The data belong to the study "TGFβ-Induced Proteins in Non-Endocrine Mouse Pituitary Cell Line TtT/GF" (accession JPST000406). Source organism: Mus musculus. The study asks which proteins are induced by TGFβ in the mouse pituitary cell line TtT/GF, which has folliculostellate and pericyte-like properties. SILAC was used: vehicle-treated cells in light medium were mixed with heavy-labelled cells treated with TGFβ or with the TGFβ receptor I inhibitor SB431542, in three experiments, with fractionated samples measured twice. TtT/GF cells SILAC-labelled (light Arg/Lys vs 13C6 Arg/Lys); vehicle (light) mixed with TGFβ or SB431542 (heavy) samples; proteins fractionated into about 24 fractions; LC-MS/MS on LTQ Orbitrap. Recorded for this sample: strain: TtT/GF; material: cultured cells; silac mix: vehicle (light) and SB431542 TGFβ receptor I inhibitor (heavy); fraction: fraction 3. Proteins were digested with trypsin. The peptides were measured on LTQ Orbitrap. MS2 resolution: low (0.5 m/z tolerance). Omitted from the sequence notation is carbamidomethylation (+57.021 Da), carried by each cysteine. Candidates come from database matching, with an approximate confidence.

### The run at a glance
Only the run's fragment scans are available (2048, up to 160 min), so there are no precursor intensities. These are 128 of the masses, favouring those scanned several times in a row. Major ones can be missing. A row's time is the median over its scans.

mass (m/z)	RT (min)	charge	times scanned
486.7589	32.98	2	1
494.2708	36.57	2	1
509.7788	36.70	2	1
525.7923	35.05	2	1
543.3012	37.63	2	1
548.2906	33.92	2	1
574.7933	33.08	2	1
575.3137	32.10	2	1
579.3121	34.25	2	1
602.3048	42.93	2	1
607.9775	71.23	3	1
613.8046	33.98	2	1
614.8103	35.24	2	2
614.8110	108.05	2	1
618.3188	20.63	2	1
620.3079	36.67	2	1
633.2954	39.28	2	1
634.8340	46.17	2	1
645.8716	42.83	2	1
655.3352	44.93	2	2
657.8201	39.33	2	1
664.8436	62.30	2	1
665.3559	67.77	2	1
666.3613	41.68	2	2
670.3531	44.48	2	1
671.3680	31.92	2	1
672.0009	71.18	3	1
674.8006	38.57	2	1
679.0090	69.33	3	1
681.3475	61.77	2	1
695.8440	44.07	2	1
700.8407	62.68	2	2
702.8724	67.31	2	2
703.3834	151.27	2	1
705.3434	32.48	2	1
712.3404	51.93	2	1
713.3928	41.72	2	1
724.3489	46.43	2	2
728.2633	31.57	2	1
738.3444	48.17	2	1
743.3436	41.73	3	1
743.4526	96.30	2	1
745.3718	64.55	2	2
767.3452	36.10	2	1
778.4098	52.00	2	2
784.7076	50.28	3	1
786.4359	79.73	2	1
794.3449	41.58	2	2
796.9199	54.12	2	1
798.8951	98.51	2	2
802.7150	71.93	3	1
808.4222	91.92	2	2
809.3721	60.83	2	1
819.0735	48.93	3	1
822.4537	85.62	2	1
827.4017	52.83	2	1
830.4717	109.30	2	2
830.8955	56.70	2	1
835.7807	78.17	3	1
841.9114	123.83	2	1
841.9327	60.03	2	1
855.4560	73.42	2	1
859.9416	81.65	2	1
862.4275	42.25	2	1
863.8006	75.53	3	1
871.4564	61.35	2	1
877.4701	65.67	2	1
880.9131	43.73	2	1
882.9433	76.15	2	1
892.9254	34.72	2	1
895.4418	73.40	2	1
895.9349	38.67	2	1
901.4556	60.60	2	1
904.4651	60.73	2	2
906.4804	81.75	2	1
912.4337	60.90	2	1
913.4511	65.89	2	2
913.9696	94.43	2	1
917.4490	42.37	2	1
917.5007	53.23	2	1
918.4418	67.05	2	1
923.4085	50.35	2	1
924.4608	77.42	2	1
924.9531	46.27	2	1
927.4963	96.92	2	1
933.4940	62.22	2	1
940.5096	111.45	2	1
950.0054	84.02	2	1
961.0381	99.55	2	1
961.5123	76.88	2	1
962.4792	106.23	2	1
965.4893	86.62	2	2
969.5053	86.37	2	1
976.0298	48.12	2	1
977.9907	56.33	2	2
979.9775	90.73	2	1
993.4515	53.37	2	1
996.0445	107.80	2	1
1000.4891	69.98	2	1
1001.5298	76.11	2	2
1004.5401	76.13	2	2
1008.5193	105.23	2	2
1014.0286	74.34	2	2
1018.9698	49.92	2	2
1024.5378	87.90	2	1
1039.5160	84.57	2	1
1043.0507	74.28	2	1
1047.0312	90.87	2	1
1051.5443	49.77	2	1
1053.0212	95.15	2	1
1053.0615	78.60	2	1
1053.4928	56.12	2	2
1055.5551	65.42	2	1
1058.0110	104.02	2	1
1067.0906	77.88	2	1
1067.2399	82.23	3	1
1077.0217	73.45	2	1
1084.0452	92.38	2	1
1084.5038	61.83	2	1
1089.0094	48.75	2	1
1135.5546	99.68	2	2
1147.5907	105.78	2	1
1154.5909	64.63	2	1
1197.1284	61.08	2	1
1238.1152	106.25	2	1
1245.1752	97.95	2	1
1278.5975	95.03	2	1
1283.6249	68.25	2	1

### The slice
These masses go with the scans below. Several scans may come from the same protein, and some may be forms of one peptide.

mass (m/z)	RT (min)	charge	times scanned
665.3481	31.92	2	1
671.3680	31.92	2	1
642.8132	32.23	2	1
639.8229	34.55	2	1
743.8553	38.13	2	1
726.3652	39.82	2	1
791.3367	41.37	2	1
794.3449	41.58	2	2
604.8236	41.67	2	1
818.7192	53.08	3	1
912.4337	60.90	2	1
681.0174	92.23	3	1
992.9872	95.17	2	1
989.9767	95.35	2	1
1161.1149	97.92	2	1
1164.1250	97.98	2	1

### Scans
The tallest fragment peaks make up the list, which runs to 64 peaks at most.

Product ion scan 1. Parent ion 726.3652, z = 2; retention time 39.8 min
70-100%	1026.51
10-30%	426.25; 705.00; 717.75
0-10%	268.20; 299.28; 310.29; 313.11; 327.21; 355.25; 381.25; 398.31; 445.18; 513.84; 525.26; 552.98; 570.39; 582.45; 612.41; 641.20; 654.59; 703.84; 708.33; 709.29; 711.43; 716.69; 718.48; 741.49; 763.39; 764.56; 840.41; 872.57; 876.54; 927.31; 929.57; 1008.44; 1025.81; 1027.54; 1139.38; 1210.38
Interpretation: VAAALPGMESTQDR(+6) 0.99
Assignments: {"b4": 313.11, "a5": 398.31, "b5": 426.25, "y9²⁺": 513.84, "y10²⁺": 570.39, "y5": 612.41, "b8": 711.43, "parent-H2O²⁺": 717.75, "y6": 741.49, "b9": 840.41, "y8": 929.57, "y9": 1026.51, "y9 13C": 1027.54}

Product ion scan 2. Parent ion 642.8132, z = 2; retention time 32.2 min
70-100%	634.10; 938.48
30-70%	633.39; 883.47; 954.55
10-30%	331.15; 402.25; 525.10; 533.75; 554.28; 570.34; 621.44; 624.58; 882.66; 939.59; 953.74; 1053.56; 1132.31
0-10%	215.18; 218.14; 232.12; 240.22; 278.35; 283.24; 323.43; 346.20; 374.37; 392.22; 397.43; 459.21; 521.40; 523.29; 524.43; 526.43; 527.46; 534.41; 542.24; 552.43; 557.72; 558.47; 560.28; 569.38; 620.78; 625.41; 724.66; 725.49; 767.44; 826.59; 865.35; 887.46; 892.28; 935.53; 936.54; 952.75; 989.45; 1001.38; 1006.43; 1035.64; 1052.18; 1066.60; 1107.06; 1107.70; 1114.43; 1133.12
Interpretation: ACVAGTSDAEAVK(+6) 0.99
Assignments: {"b2": 232.12, "b3": 331.15, "b4": 402.25, "b5": 459.21, "y5": 523.29, "b6-H2O": 542.24, "b6": 560.28, "y6-NH3": 621.44, "parent-H2O²⁺": 634.10, "y7": 725.49, "y8": 826.59, "y9": 883.47, "y10-H2O": 936.54, "y10": 954.55, "y11-H2O": 1035.64, "y11": 1053.56, "b12-H2O": 1114.43}

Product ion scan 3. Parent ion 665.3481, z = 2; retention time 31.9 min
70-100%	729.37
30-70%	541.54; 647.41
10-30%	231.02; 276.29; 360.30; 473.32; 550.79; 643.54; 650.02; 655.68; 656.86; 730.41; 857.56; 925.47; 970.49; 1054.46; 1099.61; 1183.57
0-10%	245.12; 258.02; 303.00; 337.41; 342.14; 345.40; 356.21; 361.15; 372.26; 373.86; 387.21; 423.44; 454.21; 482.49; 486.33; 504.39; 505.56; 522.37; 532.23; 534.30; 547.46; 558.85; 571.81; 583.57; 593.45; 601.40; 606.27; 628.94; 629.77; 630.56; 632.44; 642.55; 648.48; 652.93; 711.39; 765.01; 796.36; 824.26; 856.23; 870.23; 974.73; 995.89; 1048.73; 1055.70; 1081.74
Interpretation: TEELKPQVEEK 0.99
Assignments: {"b2": 231.02, "y2": 276.29, "b3-H2O": 342.14, "b3": 360.30, "b3 13C": 361.15, "y3-H2O": 387.21, "b4": 473.32, "y4": 504.39, "y9-H2O²⁺": 541.54, "y9²⁺": 550.79, "b5": 601.40, "y5": 632.44, "y6-H2O": 711.39, "y6": 729.37, "y6 13C": 730.41, "y7": 857.56, "b8": 925.47, "y8": 970.49, "b9": 1054.46, "y9": 1099.61, "b10": 1183.57}

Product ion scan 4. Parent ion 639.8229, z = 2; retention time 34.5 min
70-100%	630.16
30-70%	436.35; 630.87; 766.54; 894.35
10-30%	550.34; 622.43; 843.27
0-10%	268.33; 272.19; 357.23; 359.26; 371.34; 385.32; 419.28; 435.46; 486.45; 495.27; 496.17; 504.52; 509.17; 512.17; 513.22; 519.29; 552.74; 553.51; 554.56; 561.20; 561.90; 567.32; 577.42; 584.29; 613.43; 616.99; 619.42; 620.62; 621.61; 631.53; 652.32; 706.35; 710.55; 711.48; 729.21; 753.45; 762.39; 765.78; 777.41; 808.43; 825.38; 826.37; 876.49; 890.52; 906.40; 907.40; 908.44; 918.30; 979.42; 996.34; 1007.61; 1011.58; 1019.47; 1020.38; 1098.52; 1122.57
Interpretation: GVDLQESNPASR(+6) 0.99
Assignments: {"y2": 268.33, "b3": 272.19, "a4": 357.23, "b4": 385.32, "y4-NH3": 419.28, "y4": 436.35, "b5-H2O": 495.27, "b5": 513.22, "y5": 550.34, "y6-H2O": 619.42, "parent-H2O²⁺": 630.87, "b7-H2O": 711.48, "b7": 729.21, "y7": 766.54, "b8-H2O": 825.38, "b8": 843.27, "y8-H2O": 876.49, "y8": 894.35, "y9": 1007.61, "b10": 1011.58, "b11": 1098.52, "y10": 1122.57}

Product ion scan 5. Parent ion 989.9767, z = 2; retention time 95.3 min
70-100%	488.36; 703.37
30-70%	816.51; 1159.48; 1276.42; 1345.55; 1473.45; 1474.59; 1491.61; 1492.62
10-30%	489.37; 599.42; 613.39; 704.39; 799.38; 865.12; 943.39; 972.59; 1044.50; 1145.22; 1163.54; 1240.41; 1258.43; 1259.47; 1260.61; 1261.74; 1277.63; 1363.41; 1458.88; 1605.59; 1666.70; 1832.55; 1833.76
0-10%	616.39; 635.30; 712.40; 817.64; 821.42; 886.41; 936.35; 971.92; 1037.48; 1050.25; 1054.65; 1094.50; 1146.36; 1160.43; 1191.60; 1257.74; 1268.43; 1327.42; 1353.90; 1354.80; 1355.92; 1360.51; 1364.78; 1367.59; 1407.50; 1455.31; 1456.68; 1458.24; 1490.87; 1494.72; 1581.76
Interpretation: SYFSSFTDDIISQPMLK 0.99
Assignments: {"y4": 488.36, "y4 13C": 489.37, "y5-NH3": 599.42, "y5": 616.39, "y6": 703.37, "y6 13C": 704.39, "y7-NH3": 799.38, "y7": 816.51, "y7 13C": 817.64, "y15²⁺": 865.12, "y9": 1044.50, "b9": 1050.25, "y10": 1159.48, "y10 13C": 1160.43, "b10": 1163.54, "b11-H2O": 1258.43, "b11-H2O 13C": 1259.47, "y11": 1260.61, "y11 13C": 1261.74, "b11": 1276.42, "b12-H2O": 1345.55, "b12": 1363.41, "y12": 1407.50, "b13": 1491.61, "b13 13C": 1492.62, "y13": 1494.72, "y14": 1581.76, "b16": 1832.55}

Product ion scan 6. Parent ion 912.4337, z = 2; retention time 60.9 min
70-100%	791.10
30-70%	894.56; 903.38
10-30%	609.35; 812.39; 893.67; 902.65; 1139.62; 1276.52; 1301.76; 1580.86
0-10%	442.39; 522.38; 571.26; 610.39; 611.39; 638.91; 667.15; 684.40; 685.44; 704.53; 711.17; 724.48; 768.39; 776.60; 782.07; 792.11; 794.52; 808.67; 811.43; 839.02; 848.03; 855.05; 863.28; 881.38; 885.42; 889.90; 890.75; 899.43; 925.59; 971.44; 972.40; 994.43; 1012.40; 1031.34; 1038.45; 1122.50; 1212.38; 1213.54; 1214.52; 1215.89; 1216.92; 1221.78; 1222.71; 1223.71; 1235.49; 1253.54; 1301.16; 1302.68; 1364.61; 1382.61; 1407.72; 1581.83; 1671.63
Interpretation: EASEMHTLLQLECEK(+6) 0.99
Assignments: {"y3": 442.39, "y4": 571.26, "y10²⁺": 638.91, "y5": 684.40, "y11²⁺": 704.53, "b7-H2O": 768.39, "y6-H2O": 794.52, "y6": 812.39, "y14²⁺": 848.03, "b8-H2O": 881.38, "b8": 899.43, "parent-H2O²⁺": 903.38, "y7": 925.59, "b9-H2O": 994.43, "b9": 1012.40, "y8": 1038.45, "y9": 1139.62, "b11-H2O": 1235.49, "b11": 1253.54, "y10": 1276.52, "b12-H2O": 1364.61, "b12": 1382.61, "y11": 1407.72, "b14": 1671.63}

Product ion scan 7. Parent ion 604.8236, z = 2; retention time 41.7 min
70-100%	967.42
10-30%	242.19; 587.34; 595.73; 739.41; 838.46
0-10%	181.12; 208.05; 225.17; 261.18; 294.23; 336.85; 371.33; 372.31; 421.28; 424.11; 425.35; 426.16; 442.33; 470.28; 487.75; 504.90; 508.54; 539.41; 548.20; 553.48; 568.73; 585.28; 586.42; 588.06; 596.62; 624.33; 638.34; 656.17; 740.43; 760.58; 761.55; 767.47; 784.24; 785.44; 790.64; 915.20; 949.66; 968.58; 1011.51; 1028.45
Interpretation: IQEVDAQMLR(+6) 0.99
Assignments: {"b2-NH3": 225.17, "b2": 242.19, "y2": 294.23, "b3": 371.33, "b3 13C": 372.31, "y3": 425.35, "y3 13C": 426.16, "b4": 470.28, "y9-H2O²⁺": 539.41, "y9²⁺": 548.20, "y4": 553.48, "b5": 585.28, "b5 13C": 586.42, "parent-H2O²⁺": 595.73, "y5": 624.33, "b6": 656.17, "y6": 739.41, "y6 13C": 740.43, "b7": 784.24, "b7 13C": 785.44, "y7": 838.46, "y8-H2O": 949.66, "y8": 967.42, "y8 13C": 968.58, "b9": 1028.45}

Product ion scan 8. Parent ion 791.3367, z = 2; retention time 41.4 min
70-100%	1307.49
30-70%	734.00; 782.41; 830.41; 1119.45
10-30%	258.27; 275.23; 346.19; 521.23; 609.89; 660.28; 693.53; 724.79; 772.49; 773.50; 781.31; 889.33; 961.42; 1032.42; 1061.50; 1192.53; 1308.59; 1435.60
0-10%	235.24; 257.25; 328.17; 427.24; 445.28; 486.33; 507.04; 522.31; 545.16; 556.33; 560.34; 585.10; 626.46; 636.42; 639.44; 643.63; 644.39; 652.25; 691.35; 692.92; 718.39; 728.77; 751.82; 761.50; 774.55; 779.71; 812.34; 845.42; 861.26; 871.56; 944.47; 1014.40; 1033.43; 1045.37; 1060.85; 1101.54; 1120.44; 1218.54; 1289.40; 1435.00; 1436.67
Interpretation: DFTVSAMHGDMDQK 0.99
Assignments: {"a2": 235.24, "y2-H2O": 257.25, "y2-NH3": 258.27, "y2": 275.23, "b3-H2O": 346.19, "b4-H2O": 445.28, "y4": 521.23, "y10²⁺": 560.34, "y11²⁺": 609.89, "y5": 636.42, "y12²⁺": 660.28, "y13²⁺": 734.00, "parent-H2O²⁺": 782.41, "y7-H2O": 812.34, "y7": 830.41, "b8-H2O": 871.56, "b8": 889.33, "y8-NH3": 944.47, "y8": 961.42, "y9-H2O": 1014.40, "y9": 1032.42, "b10": 1061.50, "y10-H2O": 1101.54, "y10": 1119.45, "y10 13C": 1120.44, "b11": 1192.53, "y11": 1218.54, "b12": 1307.49, "b12 13C": 1308.59, "b13": 1435.60, "b13 13C": 1436.67}

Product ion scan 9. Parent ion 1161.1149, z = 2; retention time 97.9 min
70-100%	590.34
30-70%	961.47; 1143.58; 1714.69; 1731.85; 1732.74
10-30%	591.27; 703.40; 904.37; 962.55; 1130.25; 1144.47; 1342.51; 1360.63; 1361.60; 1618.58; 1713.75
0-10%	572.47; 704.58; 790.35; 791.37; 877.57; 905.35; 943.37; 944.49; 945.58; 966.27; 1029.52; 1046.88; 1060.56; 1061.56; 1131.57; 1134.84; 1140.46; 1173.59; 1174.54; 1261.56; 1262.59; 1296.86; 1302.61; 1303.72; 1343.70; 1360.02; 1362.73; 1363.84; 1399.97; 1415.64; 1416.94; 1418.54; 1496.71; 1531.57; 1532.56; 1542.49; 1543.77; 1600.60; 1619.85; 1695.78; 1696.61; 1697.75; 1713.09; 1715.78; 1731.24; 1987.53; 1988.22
Interpretation: VLTSVDQYLELVGNSLPGTTSK 0.90
Assignments: {"y6": 590.34, "y6 13C": 591.27, "y7": 703.40, "y7 13C": 704.58, "y8": 790.35, "y9": 904.37, "y9 13C": 905.35, "y10-H2O": 943.37, "y10-NH3": 944.49, "y10-NH3 13C": 945.58, "y10": 961.47, "y10 13C": 962.55, "y11": 1060.56, "y11 13C": 1061.56, "b10-NH3": 1131.57, "y12": 1173.59, "b11": 1261.56, "b11 13C": 1262.59, "y13": 1302.61, "y13 13C": 1303.72, "b12-H2O": 1342.51, "b12": 1360.63, "b12 13C": 1361.60, "y14": 1415.64, "b15": 1618.58, "b16-H2O": 1713.75, "b16": 1731.85}

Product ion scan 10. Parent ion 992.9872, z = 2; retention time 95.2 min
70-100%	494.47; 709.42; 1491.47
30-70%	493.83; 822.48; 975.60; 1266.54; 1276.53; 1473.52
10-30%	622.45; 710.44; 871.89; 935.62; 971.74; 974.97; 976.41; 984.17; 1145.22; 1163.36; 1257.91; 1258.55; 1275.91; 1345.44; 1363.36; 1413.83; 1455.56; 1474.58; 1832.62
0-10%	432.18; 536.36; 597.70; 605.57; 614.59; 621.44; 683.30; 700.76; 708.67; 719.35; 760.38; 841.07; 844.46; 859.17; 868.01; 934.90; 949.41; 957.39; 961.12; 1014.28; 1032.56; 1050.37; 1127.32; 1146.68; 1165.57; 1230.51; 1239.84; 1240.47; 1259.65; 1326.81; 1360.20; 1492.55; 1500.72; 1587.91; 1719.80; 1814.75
Compared with scan 5, the neutral mass is about 6.02 Da heavier. Shared peaks include that scan's b9, b10, b11, b12, b13 and b16. Moved by the same mass: scan 5's y4 to 494.47, y5 to 622.45, y6 to 709.42, y7 to 822.48, y10 to 1165.57.
Interpretation: SYFSSFTDDIISQPMLK(+6) 0.99
Assignments: {"y4": 494.47, "y5": 622.45, "y6": 709.42, "y6 13C": 710.44, "b6": 719.35, "y7": 822.48, "y15²⁺": 868.01, "y8": 935.62, "y16²⁺": 949.41, "parent-H2O²⁺": 984.17, "b9": 1050.37, "b10": 1163.36, "y10": 1165.57, "b11-H2O": 1258.55, "b11-H2O 13C": 1259.65, "y11": 1266.54, "b11": 1276.53, "b12-H2O": 1345.44, "b12": 1363.36, "y12": 1413.83, "b13-H2O": 1473.52, "b13": 1491.47, "b13 13C": 1492.55, "y13": 1500.72, "y14": 1587.91, "b15": 1719.80, "b16-H2O": 1814.75, "b16": 1832.62}

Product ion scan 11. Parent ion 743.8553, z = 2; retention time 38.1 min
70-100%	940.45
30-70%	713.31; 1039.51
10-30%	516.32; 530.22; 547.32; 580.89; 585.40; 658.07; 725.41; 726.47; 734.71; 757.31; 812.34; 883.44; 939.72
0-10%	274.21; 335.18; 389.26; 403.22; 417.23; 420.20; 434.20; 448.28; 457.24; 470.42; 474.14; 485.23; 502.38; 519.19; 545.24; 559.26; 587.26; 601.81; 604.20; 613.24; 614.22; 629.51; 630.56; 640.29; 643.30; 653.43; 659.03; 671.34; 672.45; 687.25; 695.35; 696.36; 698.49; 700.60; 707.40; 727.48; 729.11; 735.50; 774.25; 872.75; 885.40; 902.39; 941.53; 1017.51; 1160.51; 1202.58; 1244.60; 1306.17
Interpretation: LGNYVGAVQDCER(+6) 0.99
Assignments: {"a4": 420.20, "b4": 448.28, "b5-NH3": 530.22, "b5": 547.32, "y4": 585.40, "b6-NH3": 587.26, "y10²⁺": 601.81, "b6": 604.20, "y12²⁺": 687.25, "y5-H2O": 695.35, "y5-NH3": 696.36, "y5": 713.31, "parent-H2O²⁺": 734.71, "b8-NH3": 757.31, "y6": 812.34, "y7": 883.44, "b9-NH3": 885.40, "b9": 902.39, "y8": 940.45, "y8 13C": 941.53, "b10": 1017.51, "y9": 1039.51, "b11-NH3": 1160.51, "y10": 1202.58}

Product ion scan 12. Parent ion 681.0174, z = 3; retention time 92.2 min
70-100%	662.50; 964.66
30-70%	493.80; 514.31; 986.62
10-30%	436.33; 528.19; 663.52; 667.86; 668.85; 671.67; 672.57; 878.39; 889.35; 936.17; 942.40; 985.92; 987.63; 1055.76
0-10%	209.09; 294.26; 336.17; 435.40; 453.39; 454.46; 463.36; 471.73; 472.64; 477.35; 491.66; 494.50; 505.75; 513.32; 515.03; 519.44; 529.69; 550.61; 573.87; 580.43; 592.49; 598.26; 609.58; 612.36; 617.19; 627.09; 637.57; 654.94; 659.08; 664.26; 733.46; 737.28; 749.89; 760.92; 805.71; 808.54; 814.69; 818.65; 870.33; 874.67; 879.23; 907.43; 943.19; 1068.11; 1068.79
Interpretation: IGDQEFDHLPALLEFYK(+6) 0.99
Assignments: {"y3": 463.36, "b8²⁺": 471.73, "y8²⁺": 493.80, "b9-H2O²⁺": 519.44, "b9²⁺": 528.19, "y9²⁺": 550.61, "y4": 592.49, "b11²⁺": 612.36, "y11-NH3²⁺ or y11-H2O²⁺": 667.86, "b12²⁺": 668.85, "y12²⁺": 749.89, "y13²⁺": 814.69, "y6": 818.65, "y14²⁺": 878.39, "y7": 889.35, "y15²⁺ or b16-H2O²⁺": 936.17, "b8": 942.40, "y16²⁺": 964.66, "y8": 986.62, "y8 13C": 987.63}

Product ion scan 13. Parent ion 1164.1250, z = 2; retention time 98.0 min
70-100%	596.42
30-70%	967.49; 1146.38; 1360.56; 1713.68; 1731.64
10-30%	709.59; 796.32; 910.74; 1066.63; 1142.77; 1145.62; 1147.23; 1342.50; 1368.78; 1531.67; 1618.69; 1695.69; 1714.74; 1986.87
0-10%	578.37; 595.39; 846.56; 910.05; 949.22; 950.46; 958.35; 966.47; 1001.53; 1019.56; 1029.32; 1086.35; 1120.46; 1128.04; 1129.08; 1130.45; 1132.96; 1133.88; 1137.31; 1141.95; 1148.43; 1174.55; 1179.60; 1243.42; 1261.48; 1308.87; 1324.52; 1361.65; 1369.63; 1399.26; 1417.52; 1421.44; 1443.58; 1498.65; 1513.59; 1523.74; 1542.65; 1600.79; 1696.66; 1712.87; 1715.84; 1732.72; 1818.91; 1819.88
Compared with scan 9, this peptide measures about 6.02 Da heavier. Shared peaks include scan 9's b11, b12, b15 and b16. Shifted by that mass: that scan's y6 to 596.42, y7 to 709.59, y8 to 796.32, y10 to 967.49, y11 to 1066.63.
Interpretation: VLTSVDQYLELVGNSLPGTTSK(+6) 0.99
Assignments: {"y6": 596.42, "y7": 709.59, "y8": 796.32, "y10": 967.49, "b9-H2O": 1001.53, "b9": 1019.56, "y11": 1066.63, "a10": 1120.46, "b10-H2O": 1130.45, "y12": 1179.60, "b11-H2O": 1243.42, "b11": 1261.48, "b12-H2O": 1342.50, "b12": 1360.56, "b12 13C": 1361.65, "b13": 1417.52, "b14-H2O": 1513.59, "b14": 1531.67, "b15-H2O": 1600.79, "b15": 1618.69, "y16-NH3": 1695.69, "y16-NH3 13C": 1696.66, "y16": 1712.87, "b16-H2O": 1713.68, "b16": 1731.64, "b16 13C": 1732.72, "b19": 1986.87}

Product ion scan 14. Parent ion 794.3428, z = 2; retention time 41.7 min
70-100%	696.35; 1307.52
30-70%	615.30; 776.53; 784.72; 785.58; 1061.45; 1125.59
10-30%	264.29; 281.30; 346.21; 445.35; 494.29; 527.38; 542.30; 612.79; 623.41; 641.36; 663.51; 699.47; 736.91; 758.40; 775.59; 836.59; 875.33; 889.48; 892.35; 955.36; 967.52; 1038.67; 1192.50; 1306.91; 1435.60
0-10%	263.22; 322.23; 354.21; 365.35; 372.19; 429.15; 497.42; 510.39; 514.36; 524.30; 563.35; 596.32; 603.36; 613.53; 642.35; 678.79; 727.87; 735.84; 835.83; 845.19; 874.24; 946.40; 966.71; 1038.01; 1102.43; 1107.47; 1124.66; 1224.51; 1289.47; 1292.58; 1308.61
Compared with scan 8, the neutral mass is about 6.01 Da heavier. Recurring here: scan 8's b8, b10, b11, b12 and b13. Shifted by that mass: that scan's y2 to 281.30, y4 to 527.38, y7 to 836.59, y8 to 967.52, y9 to 1038.67.
Interpretation: DFTVSAMHGDMDQK(+6) 0.90
Assignments: {"b2": 263.22, "y2-NH3": 264.29, "y2": 281.30, "b3-H2O": 346.21, "b4-H2O": 445.35, "y4-NH3": 510.39, "y4": 527.38, "y10²⁺": 563.35, "b6-H2O": 603.36, "y11²⁺": 612.79, "y12²⁺": 663.51, "y6": 699.47, "y13²⁺": 736.91, "y7": 836.59, "b8": 889.48, "b9": 946.40, "y8": 967.52, "y9": 1038.67, "b10": 1061.45, "y10-H2O": 1107.47, "y10": 1125.59, "b11": 1192.50, "y11": 1224.51, "b12-H2O": 1289.47, "b12": 1307.52, "b13": 1435.60}

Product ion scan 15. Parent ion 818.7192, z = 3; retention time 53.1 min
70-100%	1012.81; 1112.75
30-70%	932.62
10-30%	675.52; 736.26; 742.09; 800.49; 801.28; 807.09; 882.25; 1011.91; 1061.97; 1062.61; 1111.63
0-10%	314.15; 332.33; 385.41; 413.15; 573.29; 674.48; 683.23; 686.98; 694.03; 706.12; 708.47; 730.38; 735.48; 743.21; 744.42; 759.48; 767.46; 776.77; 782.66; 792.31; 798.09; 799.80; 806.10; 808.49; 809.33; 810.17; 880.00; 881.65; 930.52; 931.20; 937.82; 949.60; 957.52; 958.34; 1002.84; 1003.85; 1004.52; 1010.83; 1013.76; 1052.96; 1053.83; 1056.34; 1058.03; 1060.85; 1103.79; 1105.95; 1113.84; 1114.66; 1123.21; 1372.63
Interpretation: TETVCTFQDGALVQHQQWDGK(+6) 0.99
Assignments: {"b3-H2O": 314.15, "b4-H2O": 413.15, "y17³⁺": 675.52, "y12²⁺": 686.98, "y13-H2O²⁺": 735.48, "y19-H2O³⁺ or y13-NH3²⁺": 736.26, "y19³⁺": 742.09, "y13²⁺": 744.42, "y14²⁺": 808.49, "y15²⁺": 882.25, "y16²⁺": 932.62, "y17-H2O²⁺ or y17-NH3²⁺": 1003.85, "y17²⁺": 1012.81, "y18-H2O²⁺": 1052.96, "y18²⁺": 1061.97, "y19²⁺": 1112.75, "y12": 1372.63}

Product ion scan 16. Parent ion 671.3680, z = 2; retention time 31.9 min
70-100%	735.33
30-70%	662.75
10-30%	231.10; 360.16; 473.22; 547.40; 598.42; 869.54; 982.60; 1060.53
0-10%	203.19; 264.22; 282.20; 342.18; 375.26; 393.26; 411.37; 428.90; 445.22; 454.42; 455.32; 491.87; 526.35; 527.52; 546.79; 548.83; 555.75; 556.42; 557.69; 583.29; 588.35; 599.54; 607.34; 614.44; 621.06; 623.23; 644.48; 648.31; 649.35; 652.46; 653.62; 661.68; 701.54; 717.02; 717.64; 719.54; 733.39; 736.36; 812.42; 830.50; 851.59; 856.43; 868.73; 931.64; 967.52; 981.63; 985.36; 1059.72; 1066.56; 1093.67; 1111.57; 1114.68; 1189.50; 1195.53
Against scan 3, the neutral mass is about 12.04 Da heavier. The peaks in common include scan 3's b2, b3 and b4. Moved by the same mass, divided by the ion's charge: scan 3's y7 to 869.54, y8 to 982.60, y9 to 1111.57, y9²⁺ to 556.42.
Interpretation: TEELK(+6)PQVEEK(+6) 0.99
Assignments: {"a2": 203.19, "b2": 231.10, "y2-H2O": 264.22, "y2": 282.20, "b3-H2O": 342.18, "b3": 360.16, "y3-H2O": 393.26, "a4": 445.22, "b4-H2O": 455.32, "b4": 473.22, "y8²⁺": 491.87, "y9-H2O²⁺": 547.40, "y9²⁺": 556.42, "b5": 607.34, "parent-H2O²⁺": 662.75, "y6": 735.33, "y6 13C": 736.36, "y7-H2O": 851.59, "y7": 869.54, "b8": 931.64, "y8": 982.60, "b9": 1060.53, "y9-H2O": 1093.67, "y9": 1111.57, "b10": 1189.50}

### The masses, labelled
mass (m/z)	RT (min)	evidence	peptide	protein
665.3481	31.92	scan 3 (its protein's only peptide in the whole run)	TEELKPQVEEK	G3bp2 (rests on one peptide)
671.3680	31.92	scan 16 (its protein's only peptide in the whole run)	TEELK(+6)PQVEEK(+6)	G3bp2 (rests on one peptide)
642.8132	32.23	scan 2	ACVAGTSDAEAVK(+6)	Ktn1
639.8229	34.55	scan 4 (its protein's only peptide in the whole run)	GVDLQESNPASR(+6)	Rab5c (rests on one peptide)
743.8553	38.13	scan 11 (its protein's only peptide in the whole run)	LGNYVGAVQDCER(+6)	Sgta (rests on one peptide)
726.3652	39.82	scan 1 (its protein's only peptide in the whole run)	VAAALPGMESTQDR(+6)	Rab6a (rests on one peptide)
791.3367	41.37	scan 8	DFTVSAMHGDMDQK	Eif4a1
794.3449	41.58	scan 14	DFTVSAMHGDMDQK(+6)	Eif4a1
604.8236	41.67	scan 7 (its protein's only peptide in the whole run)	IQEVDAQMLR(+6)	Uqcrc1 (rests on one peptide)
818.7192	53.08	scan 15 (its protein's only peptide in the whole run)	TETVCTFQDGALVQHQQWDGK(+6)	Fabp5 (rests on one peptide)
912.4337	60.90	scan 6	EASEMHTLLQLECEK(+6)	Ktn1
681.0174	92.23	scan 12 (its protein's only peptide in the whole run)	IGDQEFDHLPALLEFYK(+6)	Crkl (rests on one peptide)
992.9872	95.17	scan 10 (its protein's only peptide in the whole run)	SYFSSFTDDIISQPMLK(+6)	Tomm70 (rests on one peptide)
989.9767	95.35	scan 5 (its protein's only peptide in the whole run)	SYFSSFTDDIISQPMLK	Tomm70 (rests on one peptide)
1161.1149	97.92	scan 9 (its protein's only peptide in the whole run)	VLTSVDQYLELVGNSLPGTTSK	Niban2 (rests on one peptide)
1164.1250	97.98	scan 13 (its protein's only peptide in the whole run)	VLTSVDQYLELVGNSLPGTTSK(+6)	Niban2 (rests on one peptide)

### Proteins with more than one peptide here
- Scans 2 and 6: 2 peptides of Kinectin (Ktn1, Q61595). These scans cover residues 1080-1092 and 1100-1114 of its 1327 residues.